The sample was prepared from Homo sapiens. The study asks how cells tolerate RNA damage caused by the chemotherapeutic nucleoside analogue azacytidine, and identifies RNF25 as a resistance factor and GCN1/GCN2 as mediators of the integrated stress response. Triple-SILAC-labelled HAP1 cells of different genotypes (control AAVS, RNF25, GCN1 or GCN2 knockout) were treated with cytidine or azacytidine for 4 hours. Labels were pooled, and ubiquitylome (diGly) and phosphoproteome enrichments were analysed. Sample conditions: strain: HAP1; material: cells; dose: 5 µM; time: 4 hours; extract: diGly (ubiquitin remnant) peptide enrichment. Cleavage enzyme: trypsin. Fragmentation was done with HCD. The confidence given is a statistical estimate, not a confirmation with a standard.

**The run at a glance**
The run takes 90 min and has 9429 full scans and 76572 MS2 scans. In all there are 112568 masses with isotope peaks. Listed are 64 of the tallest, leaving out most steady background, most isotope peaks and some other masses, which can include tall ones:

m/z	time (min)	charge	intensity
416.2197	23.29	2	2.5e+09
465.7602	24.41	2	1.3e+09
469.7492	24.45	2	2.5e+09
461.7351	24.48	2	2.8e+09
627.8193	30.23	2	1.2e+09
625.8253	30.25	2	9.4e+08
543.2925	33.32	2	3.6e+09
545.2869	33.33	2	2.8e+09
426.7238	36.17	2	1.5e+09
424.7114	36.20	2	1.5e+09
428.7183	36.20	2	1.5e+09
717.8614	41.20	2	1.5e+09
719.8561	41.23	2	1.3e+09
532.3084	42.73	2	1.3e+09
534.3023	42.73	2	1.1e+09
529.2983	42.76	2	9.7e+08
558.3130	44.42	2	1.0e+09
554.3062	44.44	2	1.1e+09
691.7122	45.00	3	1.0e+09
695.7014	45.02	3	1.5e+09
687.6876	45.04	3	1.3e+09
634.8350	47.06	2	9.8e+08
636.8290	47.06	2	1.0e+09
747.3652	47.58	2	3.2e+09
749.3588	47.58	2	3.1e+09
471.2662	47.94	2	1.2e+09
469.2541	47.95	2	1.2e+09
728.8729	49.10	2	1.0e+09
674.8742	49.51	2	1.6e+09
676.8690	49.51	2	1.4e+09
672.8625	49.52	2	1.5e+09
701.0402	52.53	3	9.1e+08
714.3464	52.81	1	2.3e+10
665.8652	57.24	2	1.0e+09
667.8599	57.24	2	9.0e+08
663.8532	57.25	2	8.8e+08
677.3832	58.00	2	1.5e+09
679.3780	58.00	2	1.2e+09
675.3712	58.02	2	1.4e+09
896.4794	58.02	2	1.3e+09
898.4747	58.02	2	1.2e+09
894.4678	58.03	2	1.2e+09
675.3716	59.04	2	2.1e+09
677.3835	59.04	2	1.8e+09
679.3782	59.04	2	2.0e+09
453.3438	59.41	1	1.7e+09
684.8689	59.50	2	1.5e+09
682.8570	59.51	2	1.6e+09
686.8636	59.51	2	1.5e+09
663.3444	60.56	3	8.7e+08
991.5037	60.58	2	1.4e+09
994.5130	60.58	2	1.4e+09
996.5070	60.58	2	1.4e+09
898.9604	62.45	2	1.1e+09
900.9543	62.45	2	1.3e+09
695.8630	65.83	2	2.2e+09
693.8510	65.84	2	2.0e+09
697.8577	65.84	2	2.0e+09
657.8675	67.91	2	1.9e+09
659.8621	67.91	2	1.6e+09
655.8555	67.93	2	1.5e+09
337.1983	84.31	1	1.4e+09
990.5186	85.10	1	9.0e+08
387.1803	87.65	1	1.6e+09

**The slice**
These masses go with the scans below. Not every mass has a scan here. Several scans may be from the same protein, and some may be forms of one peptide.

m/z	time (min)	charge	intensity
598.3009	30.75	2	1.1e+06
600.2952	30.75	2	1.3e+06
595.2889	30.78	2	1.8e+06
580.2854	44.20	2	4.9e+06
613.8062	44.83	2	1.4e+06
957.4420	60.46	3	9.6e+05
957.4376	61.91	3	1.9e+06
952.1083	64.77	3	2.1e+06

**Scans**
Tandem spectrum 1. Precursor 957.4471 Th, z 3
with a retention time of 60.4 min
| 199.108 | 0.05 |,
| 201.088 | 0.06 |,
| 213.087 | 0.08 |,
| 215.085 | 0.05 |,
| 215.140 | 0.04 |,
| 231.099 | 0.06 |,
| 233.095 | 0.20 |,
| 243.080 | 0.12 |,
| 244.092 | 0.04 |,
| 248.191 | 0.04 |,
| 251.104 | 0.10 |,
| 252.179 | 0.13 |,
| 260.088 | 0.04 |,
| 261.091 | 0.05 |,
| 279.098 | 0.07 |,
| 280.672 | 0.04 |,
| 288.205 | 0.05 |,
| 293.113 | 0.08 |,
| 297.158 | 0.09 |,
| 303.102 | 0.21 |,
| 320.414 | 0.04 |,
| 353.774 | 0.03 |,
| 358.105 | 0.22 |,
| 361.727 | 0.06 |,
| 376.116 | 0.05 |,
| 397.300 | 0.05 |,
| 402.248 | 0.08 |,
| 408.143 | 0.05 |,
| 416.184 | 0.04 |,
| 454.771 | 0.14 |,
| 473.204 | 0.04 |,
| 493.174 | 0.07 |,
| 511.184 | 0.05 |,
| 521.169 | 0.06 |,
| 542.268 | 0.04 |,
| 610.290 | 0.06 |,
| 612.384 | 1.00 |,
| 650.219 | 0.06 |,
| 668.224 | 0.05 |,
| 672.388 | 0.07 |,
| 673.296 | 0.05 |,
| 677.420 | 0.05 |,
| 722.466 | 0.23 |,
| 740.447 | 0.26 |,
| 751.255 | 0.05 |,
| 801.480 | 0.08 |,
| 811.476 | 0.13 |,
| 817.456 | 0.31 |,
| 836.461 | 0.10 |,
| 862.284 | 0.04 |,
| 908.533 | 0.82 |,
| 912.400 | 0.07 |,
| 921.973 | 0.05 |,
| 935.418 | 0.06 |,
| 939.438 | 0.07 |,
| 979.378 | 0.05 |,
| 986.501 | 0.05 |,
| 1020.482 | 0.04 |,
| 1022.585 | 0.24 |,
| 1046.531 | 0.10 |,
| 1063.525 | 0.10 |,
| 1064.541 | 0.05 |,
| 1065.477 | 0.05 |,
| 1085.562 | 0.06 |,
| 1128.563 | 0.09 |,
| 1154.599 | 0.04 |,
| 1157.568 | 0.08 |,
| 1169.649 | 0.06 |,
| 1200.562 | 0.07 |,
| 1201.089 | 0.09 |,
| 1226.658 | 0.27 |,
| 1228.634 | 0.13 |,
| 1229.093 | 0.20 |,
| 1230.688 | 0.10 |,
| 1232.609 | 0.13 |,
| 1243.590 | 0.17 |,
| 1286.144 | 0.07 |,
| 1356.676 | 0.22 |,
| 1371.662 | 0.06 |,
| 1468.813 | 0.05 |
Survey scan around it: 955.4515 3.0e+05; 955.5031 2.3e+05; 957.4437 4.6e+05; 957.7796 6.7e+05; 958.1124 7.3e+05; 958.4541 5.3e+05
Annotation:
- 288.205: y2 +IR
- 402.248: y3 +N
- 612.384: y5 +PL
- 740.447: y6 +Q
- 811.476: y7 +A
- 908.533: y8 +P
- 454.771: y8(2+)
- 1022.585: y9 +N
- 1169.649: y10 +F
- 1226.658: y11 +G
- 1468.813: y12 +K[GG]
- 261.091: b2 +EM
- 376.116: b3 +D
- 668.224: b5 +YE
- 1157.568: y19-18(2+)
- 243.080: b2-18
- 358.105: b3-18
- 521.169: b4-18
- 650.219: b5-18
- 751.255: b6-18
- 979.378: b8-18
- 233.095: a2
- 213.087: int(ET-18)
- 231.099: int(ET)
- 251.104: int(DY-28)
- 279.098: int(DY)
- 293.113: int(YE)
- 297.158: int(PAQ)
- 408.143: int(DYE)
Assignment: EMDYETEVEM[Oxidation]EK[GG]GFNPAQPLNIR (confidence 90%)

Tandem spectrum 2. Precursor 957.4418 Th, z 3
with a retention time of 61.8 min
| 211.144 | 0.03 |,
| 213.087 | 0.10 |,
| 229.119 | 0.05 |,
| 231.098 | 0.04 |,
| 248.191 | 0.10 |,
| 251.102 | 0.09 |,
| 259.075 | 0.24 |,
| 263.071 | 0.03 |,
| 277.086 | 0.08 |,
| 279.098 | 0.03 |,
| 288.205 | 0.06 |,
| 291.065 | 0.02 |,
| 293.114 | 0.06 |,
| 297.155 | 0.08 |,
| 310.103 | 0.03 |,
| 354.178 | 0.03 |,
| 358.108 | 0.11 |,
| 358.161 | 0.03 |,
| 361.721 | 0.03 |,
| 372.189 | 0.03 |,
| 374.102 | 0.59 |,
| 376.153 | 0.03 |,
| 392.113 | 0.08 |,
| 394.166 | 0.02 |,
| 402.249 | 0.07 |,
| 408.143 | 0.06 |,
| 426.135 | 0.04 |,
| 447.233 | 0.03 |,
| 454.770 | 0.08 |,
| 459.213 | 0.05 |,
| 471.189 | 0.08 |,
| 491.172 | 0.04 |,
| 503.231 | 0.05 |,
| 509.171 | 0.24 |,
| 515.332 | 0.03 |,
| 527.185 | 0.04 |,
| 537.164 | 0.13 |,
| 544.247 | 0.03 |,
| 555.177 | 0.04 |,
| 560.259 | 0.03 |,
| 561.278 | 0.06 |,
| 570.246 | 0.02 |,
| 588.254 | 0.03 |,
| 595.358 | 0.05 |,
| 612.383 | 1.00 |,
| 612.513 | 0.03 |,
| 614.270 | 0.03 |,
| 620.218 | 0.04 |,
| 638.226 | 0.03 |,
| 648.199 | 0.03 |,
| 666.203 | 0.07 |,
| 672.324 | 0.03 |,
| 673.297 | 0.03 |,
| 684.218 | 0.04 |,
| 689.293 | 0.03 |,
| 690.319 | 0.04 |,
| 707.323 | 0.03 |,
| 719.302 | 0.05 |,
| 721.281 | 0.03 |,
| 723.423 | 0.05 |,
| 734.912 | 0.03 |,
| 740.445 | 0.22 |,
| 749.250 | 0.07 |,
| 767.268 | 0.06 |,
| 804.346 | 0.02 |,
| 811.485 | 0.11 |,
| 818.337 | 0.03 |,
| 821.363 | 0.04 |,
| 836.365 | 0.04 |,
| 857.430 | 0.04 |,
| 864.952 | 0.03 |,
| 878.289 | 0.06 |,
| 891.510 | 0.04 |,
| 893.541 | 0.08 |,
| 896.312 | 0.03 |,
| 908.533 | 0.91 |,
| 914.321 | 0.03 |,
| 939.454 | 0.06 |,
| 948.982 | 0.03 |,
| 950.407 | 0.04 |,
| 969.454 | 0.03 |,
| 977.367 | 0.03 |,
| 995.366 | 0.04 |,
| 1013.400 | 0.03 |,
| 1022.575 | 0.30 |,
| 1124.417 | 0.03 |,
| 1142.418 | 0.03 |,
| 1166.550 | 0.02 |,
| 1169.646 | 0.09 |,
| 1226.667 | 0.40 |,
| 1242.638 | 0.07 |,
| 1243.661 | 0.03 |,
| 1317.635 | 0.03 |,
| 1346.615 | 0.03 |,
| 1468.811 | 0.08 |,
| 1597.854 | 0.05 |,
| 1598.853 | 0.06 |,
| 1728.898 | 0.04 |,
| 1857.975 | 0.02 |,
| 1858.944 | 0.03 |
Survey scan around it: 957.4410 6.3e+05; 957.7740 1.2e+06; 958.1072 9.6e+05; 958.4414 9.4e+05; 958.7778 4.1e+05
Same precursor as scan 1. A modification may sit on another residue here, which would move the fragments between the two sites. Shared peaks include that scan's y6, y7, y8, y8(2+), y9, y10, y11 and y12.
Annotation:
- 288.205: y2 +IR
- 402.249: y3 +N
- 515.332: y4 +L
- 612.383: y5 +P
- 740.445: y6 +Q
- 811.485: y7 +A
- 908.533: y8 +P
- 454.770: y8(2+)
- 1022.575: y9 +N
- 1169.646: y10 +F
- 1226.667: y11 +G
- 1468.811: y12 +K[GG]
- 734.912: y12(2+)
- 1597.854: y13 +E
- 1728.898: y14 +M
- 864.952: y14(2+)
- 277.086: b2 +EM[Oxidation]
- 392.113: b3 +D
- 555.177: b4 +Y
- 684.218: b5 +E
- 914.321: b7 +TE
- 1142.418: b9 +VE
- 595.358: y5-17
- 723.423: y6-17
- 891.510: y8-17
- 213.087: b2-64
- 259.075: b2-18
- 374.102: b3-18
- 537.164: b4-18
- 620.218: b5-64
- 666.203: b5-18
- 767.268: b6-18
- 896.312: b7-18
- 995.366: b8-18
- 1124.417: b9-18
- 527.185: a4
- 211.144: int(PL)
- 229.119: int(EV)
- 231.098: int(ET)
- 251.102: int(DY-28)
- 263.071: int(M[Oxidation]D)
- 279.098: int(DY)
- 293.114: int(YE)
- 297.155: int(PAQ)
- 354.178: int(EK[GG]-18)
- 358.161: int(EVE)
- 372.189: int(EK[GG])
- 408.143: int(DYE)
- 426.135: int(M[Oxidation]DY)
- 447.233: int(K[GG]GF)
- 459.213: int(ETEV)
- 503.231: int(MEK[GG])
- 561.278: int(K[GG]GFN)
- 1598.853: y13 13C
Assignment: EM[Oxidation]DYETEVEMEK[GG]GFNPAQPLNIR (confidence 99%)

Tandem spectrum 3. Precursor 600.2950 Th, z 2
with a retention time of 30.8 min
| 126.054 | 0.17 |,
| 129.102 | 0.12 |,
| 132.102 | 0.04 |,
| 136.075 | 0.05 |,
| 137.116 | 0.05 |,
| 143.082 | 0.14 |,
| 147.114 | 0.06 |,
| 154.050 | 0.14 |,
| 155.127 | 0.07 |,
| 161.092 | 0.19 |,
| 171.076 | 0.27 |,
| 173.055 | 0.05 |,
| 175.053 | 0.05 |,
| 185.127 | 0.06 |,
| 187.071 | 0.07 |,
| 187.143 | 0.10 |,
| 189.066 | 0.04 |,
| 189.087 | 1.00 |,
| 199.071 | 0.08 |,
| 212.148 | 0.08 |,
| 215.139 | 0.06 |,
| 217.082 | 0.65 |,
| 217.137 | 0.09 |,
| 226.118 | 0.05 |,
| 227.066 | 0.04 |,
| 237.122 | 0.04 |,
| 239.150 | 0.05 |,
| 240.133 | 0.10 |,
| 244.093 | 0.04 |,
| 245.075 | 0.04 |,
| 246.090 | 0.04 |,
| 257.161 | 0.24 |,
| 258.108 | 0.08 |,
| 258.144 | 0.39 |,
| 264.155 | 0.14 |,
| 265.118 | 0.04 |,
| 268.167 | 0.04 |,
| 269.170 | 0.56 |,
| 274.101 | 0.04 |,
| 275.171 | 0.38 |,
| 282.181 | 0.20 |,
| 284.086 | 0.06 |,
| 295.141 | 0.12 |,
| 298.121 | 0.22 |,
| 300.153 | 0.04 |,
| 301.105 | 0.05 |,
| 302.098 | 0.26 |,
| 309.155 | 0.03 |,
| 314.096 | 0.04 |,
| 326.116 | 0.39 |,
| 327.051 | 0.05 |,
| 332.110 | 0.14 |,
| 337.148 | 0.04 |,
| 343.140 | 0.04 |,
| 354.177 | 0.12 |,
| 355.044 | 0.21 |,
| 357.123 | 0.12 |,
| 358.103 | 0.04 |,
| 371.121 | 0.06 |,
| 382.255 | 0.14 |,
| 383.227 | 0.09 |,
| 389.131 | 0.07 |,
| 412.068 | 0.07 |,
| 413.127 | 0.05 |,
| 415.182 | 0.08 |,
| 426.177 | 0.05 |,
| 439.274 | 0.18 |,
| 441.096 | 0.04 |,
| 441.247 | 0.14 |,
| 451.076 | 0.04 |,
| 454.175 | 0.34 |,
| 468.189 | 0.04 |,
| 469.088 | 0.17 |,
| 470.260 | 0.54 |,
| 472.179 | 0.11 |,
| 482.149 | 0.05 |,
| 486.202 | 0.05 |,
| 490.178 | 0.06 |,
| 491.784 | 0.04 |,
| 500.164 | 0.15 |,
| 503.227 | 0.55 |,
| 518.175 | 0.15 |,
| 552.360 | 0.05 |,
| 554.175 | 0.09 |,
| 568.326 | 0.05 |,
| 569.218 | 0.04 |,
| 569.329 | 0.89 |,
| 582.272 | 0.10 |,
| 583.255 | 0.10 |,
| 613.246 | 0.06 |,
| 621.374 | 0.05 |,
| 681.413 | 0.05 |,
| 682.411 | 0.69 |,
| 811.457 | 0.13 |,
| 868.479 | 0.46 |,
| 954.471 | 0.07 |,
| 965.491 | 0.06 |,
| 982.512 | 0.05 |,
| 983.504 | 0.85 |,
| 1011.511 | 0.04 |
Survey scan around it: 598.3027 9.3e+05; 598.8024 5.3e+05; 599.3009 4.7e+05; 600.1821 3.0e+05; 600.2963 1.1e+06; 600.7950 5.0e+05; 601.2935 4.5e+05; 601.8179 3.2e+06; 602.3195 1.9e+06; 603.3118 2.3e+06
Annotation:
- 185.127: y1 +R[Label:13C(6)15N(4)]
- 282.181: y2 +P
- 383.227: y3 +T
- 470.260: y4 +S
- 569.329: y5 +V
- 682.411: y6 +I
- 811.457: y7 +E
- 868.479: y8 +G
- 983.504: y9 +D
- 217.082: b2 +SE
- 332.110: b3 +D
- 389.131: b4 +G
- 518.175: b5 +E
- 965.491: y9-18
- 199.071: b2-18
- 314.096: b3-18
- 371.121: b4-18
- 500.164: b5-18
- 613.246: b6-18
- 189.087: a2
- 490.178: a5
- 173.055: int(DG)
- 187.071: int(GE)
- 227.066: int(ED-18)
- 245.075: int(ED)
- 284.086: int(EDG-18)
- 302.098: int(EDG)
- 415.182: int(DGEI)
Assignment: SEDGEIVSTPR[Label:13C(6)15N(4)] (confidence 99%)

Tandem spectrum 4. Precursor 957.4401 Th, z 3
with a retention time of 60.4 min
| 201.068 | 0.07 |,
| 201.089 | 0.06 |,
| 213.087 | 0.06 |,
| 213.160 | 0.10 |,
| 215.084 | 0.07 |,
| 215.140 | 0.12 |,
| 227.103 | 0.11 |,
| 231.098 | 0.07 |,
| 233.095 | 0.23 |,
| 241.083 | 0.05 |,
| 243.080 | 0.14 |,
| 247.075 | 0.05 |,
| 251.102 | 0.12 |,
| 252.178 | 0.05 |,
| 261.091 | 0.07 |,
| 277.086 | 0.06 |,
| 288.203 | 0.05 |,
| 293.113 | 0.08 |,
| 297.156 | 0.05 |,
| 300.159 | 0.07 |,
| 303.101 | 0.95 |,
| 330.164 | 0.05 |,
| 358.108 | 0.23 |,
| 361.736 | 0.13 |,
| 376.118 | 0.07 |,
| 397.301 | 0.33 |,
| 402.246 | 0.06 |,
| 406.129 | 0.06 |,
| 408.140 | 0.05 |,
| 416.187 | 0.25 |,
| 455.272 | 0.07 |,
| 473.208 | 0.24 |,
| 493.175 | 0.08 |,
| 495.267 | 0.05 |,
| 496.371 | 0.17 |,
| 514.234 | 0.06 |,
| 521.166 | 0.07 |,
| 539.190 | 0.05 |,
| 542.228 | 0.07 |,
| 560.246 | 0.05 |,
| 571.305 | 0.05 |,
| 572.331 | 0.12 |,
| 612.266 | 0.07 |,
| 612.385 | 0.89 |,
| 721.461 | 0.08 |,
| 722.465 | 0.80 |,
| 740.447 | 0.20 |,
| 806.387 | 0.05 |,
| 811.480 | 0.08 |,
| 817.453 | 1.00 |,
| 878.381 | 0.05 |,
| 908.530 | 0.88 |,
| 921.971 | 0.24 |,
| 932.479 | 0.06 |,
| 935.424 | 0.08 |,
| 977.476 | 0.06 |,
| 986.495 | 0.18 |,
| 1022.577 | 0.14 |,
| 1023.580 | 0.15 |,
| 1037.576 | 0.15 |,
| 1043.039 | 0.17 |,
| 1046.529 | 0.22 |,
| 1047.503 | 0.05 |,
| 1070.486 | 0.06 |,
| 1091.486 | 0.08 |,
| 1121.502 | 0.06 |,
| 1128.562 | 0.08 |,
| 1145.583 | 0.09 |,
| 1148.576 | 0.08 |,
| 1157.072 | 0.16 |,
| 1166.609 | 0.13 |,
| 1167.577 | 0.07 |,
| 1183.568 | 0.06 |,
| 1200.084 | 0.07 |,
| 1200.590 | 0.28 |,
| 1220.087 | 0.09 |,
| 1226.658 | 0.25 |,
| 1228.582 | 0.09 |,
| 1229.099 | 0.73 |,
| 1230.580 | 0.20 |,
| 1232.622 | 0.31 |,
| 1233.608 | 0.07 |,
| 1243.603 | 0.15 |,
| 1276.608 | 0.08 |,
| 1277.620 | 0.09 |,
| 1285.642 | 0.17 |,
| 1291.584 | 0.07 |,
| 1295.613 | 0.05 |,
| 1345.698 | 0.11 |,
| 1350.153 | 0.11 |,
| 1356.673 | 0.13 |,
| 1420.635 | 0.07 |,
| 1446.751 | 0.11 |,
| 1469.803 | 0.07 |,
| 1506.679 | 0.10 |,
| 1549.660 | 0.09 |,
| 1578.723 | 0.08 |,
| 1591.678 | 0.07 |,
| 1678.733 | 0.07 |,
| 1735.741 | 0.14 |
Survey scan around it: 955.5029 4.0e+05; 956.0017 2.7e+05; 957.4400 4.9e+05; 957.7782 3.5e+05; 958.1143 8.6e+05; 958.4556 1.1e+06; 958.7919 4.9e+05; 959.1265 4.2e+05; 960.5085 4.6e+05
Same precursor as scan 2. A modification may sit on another residue here, which would move the fragments between the two sites. Recurring here: scan 2's y2, y3, y5, y6, y7, y8, y9 and y11.
Annotation:
- 288.203: y2 +IR
- 402.246: y3 +N
- 612.385: y5 +PL
- 740.447: y6 +Q
- 811.480: y7 +A
- 908.530: y8 +P
- 1022.577: y9 +N
- 1226.658: y11 +GF
- 261.091: b2 +EM
- 376.118: b3 +D
- 243.080: b2-18
- 358.108: b3-18
- 521.166: b4-18
- 233.095: a2
- 297.156: int(PAQ)
- 330.164: int(TEV)
- 406.129: int(EM[Oxidation]E)
- 408.140: int(DYE)
- 1023.580: y9 13C
Assignment: EMDYETEVEM[Oxidation]EK[GG]GFNPAQPLNIR (confidence 99%)

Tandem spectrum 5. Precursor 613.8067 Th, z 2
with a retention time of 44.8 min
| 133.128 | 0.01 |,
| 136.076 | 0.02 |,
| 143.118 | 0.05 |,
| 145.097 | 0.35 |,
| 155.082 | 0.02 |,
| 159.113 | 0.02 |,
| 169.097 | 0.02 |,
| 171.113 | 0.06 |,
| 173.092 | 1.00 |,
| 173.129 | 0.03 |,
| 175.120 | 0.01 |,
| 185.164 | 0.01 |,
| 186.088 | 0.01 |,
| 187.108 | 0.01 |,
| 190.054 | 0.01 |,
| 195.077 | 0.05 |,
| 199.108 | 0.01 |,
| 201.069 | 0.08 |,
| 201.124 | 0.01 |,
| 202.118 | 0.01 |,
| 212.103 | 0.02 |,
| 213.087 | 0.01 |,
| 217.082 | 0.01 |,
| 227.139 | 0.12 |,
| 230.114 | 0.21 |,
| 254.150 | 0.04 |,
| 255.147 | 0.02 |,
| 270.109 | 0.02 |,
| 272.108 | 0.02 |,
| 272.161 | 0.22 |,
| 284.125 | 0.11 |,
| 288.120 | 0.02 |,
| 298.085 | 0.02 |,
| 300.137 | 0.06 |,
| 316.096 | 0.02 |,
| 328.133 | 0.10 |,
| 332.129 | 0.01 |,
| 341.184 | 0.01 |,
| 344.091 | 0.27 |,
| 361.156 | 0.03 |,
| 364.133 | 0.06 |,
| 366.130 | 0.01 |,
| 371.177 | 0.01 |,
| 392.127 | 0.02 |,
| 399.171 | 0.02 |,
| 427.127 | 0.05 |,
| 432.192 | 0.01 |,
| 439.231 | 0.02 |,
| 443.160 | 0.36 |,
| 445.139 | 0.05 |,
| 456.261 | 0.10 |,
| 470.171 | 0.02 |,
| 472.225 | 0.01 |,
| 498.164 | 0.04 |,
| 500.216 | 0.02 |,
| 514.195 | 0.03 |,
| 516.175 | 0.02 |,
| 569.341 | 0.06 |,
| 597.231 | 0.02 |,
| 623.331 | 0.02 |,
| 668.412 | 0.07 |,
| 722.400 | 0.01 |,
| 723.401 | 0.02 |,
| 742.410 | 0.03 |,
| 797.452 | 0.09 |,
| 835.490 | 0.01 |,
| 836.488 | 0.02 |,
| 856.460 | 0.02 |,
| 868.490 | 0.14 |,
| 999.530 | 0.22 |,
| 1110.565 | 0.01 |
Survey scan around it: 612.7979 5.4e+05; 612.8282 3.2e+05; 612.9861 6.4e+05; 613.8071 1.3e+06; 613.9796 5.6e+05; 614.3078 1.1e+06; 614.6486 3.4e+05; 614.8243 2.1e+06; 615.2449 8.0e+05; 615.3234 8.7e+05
Annotation: no assignments
Assignment: unknown

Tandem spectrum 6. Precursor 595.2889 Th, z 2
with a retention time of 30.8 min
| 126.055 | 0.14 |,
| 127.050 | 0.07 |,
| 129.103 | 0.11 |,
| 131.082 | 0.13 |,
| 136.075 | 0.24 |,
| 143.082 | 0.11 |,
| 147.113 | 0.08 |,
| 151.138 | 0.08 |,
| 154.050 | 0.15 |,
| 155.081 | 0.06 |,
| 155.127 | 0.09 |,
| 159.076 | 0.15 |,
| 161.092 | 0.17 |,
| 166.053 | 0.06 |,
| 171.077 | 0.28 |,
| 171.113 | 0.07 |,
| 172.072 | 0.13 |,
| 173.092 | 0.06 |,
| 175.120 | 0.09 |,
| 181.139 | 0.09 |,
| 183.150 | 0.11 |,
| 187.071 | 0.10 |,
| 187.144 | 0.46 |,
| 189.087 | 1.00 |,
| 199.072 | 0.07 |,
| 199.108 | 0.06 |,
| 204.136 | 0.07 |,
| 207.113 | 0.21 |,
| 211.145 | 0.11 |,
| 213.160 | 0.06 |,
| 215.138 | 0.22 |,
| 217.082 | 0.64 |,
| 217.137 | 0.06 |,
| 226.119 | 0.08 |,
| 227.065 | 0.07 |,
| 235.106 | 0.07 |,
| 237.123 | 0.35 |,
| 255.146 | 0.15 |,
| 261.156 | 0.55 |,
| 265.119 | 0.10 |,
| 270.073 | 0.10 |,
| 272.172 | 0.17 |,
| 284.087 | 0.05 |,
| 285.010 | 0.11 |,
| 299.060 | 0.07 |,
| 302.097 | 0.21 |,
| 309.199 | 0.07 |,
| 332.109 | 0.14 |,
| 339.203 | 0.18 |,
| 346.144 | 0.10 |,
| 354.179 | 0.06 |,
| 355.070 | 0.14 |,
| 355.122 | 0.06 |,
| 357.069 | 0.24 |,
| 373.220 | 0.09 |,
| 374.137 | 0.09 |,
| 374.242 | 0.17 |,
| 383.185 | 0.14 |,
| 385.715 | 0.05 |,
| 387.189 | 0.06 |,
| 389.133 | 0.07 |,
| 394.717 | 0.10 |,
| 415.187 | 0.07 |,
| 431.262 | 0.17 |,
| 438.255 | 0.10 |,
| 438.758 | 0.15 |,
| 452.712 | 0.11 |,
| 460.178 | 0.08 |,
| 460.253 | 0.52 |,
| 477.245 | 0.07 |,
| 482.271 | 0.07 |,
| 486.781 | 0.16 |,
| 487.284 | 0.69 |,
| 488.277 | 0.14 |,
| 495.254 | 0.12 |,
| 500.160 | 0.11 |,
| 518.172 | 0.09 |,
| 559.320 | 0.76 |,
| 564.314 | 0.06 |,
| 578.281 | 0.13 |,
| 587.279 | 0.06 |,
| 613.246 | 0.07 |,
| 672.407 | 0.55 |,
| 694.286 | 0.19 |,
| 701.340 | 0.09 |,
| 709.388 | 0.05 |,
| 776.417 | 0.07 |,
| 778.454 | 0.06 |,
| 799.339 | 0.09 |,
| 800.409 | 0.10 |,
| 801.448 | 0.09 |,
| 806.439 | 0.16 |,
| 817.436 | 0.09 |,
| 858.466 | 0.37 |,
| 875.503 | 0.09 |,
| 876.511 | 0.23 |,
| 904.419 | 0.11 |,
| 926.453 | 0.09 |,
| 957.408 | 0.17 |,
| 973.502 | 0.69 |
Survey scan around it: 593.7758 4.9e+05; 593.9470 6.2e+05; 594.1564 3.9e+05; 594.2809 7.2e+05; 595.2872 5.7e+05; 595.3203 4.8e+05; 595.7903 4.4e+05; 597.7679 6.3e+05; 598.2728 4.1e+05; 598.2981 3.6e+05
Compared with scan 3, the neutral mass is about 10.01 Da lighter. Recurring here: scan 3's b2, b3, b4 and b5. Shifted by that mass: scan 3's y1 to 175.120, y2 to 272.172, y3 to 373.220, y4 to 460.253, y5 to 559.320.
Annotation:
- 175.120: y1 +R
- 272.172: y2 +P
- 373.220: y3 +T
- 460.253: y4 +S
- 559.320: y5 +V
- 672.407: y6 +I
- 801.448: y7 +E
- 858.466: y8 +G
- 973.502: y9 +D
- 217.082: b2 +SE
- 332.109: b3 +D
- 389.133: b4 +G
- 518.172: b5 +E
- 255.146: y2-17
- 199.072: b2-18
- 500.160: b5-18
- 613.246: b6-18
- 189.087: a2
- 284.087: int(EDG-18)
- 302.097: int(EDG)
Assignment: SEDGEIVSTPR (confidence 99%)

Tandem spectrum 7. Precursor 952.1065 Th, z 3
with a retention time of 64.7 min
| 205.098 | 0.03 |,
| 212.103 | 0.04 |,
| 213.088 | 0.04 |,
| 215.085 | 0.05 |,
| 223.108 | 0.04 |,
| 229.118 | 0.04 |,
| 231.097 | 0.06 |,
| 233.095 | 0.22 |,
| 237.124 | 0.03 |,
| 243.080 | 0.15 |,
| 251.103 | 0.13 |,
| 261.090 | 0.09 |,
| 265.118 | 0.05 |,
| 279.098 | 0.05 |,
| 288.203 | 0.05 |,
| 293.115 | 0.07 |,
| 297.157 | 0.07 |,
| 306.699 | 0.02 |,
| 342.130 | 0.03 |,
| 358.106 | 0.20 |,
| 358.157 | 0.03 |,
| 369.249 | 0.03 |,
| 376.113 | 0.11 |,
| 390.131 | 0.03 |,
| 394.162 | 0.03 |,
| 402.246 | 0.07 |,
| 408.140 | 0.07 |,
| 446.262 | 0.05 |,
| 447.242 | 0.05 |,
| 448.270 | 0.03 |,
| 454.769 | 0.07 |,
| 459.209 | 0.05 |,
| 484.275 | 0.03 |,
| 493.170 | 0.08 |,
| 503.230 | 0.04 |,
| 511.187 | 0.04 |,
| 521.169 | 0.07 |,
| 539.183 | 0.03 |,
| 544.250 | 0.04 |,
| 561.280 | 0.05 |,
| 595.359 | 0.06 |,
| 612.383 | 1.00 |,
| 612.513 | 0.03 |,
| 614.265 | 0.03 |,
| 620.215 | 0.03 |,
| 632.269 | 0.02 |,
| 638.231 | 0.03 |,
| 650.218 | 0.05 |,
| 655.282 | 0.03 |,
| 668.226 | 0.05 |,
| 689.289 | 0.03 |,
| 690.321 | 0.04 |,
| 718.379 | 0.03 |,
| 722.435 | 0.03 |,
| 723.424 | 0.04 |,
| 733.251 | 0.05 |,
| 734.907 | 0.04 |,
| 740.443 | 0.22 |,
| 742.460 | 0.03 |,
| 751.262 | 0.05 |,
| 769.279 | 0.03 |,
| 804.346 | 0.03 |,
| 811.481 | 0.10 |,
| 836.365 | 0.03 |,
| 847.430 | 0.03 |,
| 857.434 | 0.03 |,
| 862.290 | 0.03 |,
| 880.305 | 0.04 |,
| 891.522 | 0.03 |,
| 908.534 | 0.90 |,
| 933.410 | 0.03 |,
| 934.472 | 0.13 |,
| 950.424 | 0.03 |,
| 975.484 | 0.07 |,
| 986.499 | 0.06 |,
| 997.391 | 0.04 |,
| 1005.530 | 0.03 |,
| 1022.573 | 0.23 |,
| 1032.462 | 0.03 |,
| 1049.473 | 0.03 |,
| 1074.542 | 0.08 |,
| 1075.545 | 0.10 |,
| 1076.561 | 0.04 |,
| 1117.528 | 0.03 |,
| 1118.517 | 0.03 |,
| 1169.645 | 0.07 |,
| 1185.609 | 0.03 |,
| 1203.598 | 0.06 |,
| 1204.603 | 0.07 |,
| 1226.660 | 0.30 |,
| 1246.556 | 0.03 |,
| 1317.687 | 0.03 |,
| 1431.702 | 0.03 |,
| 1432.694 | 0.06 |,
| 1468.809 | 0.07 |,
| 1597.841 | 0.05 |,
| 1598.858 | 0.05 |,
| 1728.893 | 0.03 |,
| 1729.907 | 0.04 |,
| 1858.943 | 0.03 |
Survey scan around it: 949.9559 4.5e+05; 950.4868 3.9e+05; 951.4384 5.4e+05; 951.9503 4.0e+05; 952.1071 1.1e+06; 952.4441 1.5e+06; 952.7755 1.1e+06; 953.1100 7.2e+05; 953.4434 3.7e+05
Compared with scan 4, the neutral mass is about 16.00 Da lighter. Recurring here: scan 4's y2, y3, y5, y6, y7, y8, y9 and y11.
Annotation:
- 288.203: y2 +IR
- 402.246: y3 +N
- 612.383: y5 +PL
- 306.699: y5(2+)
- 740.443: y6 +Q
- 811.481: y7 +A
- 908.534: y8 +P
- 454.769: y8(2+)
- 1022.573: y9 +N
- 1169.645: y10 +F
- 1226.660: y11 +G
- 1468.809: y12 +K[GG]
- 734.907: y12(2+)
- 1597.841: y13 +E
- 1728.893: y14 +M
- 261.090: b2 +EM
- 376.113: b3 +D
- 539.183: b4 +Y
- 668.226: b5 +E
- 769.279: b6 +T
- 997.391: b8 +EV
- 595.359: y5-17
- 723.424: y6-17
- 446.262: y8-17(2+)
- 243.080: b2-18
- 358.106: b3-18
- 521.169: b4-18
- 650.218: b5-18
- 751.262: b6-18
- 880.305: b7-18
- 233.095: a2
- 511.187: a4
- 205.098: int(GF)
- 212.103: int(NP)
- 213.088: int(ET-18)
- 229.118: int(EV)
- 231.097: int(ET)
- 251.103: int(DY-28)
- 265.118: int(YE-28)
- 279.098: int(DY)
- 293.115: int(YE)
- 297.157: int(PAQ)
- 390.131: int(EME)
- 394.162: int(YET)
- 408.140: int(DYE)
- 459.209: int(ETEV)
- 503.230: int(MEK[GG])
- 561.280: int(K[GG]GFN)
- 632.269: int(EMEK[GG])
- 1598.858: y13 13C
- 1729.907: y14 13C
Assignment: EMDYETEVEMEK[GG]GFNPAQPLNIR (confidence 99%)

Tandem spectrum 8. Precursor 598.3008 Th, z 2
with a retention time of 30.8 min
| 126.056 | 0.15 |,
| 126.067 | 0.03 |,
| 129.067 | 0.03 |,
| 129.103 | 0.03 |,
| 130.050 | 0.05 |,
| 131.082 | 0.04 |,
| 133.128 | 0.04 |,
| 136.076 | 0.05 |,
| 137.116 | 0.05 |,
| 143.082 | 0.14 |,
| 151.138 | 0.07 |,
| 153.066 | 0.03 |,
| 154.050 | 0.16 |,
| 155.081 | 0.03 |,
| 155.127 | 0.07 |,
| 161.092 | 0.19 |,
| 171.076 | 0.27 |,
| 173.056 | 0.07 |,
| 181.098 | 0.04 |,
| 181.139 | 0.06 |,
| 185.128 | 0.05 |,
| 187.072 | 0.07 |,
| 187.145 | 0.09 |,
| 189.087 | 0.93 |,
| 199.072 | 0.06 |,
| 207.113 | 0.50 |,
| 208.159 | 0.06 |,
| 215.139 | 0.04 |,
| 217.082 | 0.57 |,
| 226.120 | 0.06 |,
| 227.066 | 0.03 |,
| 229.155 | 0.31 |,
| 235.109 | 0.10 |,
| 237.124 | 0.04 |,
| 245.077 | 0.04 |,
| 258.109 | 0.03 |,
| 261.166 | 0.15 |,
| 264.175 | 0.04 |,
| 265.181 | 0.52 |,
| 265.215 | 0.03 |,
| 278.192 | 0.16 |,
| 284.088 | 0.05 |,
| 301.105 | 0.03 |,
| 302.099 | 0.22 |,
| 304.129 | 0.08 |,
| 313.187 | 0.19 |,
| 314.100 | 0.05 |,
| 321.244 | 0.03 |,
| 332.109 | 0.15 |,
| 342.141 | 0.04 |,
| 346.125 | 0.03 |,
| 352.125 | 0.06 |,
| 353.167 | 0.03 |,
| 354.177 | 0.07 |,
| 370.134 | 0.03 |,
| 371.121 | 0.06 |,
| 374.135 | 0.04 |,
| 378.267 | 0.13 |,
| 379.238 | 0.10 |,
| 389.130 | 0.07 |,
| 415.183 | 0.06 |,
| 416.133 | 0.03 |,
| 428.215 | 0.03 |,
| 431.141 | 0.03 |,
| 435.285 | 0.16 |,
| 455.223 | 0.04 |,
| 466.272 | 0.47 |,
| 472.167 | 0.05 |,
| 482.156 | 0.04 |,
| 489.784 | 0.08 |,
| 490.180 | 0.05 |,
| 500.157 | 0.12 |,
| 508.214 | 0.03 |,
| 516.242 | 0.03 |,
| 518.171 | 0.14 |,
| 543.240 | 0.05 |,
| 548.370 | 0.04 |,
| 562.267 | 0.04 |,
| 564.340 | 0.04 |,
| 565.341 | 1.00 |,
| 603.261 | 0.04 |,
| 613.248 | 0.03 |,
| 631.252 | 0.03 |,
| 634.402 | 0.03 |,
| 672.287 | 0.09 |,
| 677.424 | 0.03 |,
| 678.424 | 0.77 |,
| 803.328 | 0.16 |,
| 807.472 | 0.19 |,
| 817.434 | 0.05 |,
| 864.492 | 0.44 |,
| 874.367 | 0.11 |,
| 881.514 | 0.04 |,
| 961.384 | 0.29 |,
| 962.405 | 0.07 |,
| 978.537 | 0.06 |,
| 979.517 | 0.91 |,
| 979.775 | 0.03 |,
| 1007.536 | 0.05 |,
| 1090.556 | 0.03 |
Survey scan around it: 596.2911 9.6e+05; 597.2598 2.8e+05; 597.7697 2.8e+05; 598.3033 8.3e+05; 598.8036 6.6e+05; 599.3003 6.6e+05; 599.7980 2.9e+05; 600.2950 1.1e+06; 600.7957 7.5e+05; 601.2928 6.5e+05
Against scan 6, the neutral mass is about 6.02 Da heavier. Recurring here: scan 6's b2, b3, b4 and b5. Moved by the same mass: that scan's y1 to 181.139, y2 to 278.192, y3 to 379.238, y4 to 466.272, y5 to 565.341.
Annotation:
- 181.139: y1 +R[Label:13C(6)]
- 278.192: y2 +P
- 379.238: y3 +T
- 466.272: y4 +S
- 565.341: y5 +V
- 678.424: y6 +I
- 807.472: y7 +E
- 864.492: y8 +G
- 979.517: y9 +D
- 217.082: b2 +SE
- 332.109: b3 +D
- 389.130: b4 +G
- 518.171: b5 +E
- 631.252: b6 +I
- 261.166: y2-17
- 1090.556: y10-18
- 199.072: b2-18
- 314.100: b3-18
- 371.121: b4-18
- 613.248: b6-18
- 189.087: a2
- 490.180: a5
- 603.261: a6
- 173.056: int(DG)
- 187.072: int(GE)
- 227.066: int(ED-18)
- 245.077: int(ED)
- 284.088: int(EDG-18)
- 302.099: int(EDG)
- 415.183: int(DGEI)
- 431.141: int(EDGE)
Assignment: SEDGEIVSTPR[Label:13C(6)] (confidence 99%)

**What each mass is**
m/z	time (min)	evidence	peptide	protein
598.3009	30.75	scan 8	SEDGEIVSTPR[Label:13C(6)]	NUP160
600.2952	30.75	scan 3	SEDGEIVSTPR[Label:13C(6)15N(4)]	NUP160
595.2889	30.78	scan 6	SEDGEIVSTPR	NUP160
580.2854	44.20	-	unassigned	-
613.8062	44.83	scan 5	unassigned	-
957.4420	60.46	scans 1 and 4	EMDYETEVEM[Oxidation]EK[GG]GFNPAQPLNIR	NUP160
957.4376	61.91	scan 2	EM[Oxidation]DYETEVEMEK[GG]GFNPAQPLNIR	NUP160
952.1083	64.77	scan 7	EMDYETEVEMEK[GG]GFNPAQPLNIR	NUP160

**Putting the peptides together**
- Scans 1, 2, 3, 4, 6, 7 and 8: 2 peptides of Nuclear pore complex protein Nup160 (NUP160, Q12769). These scans cover residues 678-700 and 949-959 of its 1436 residues.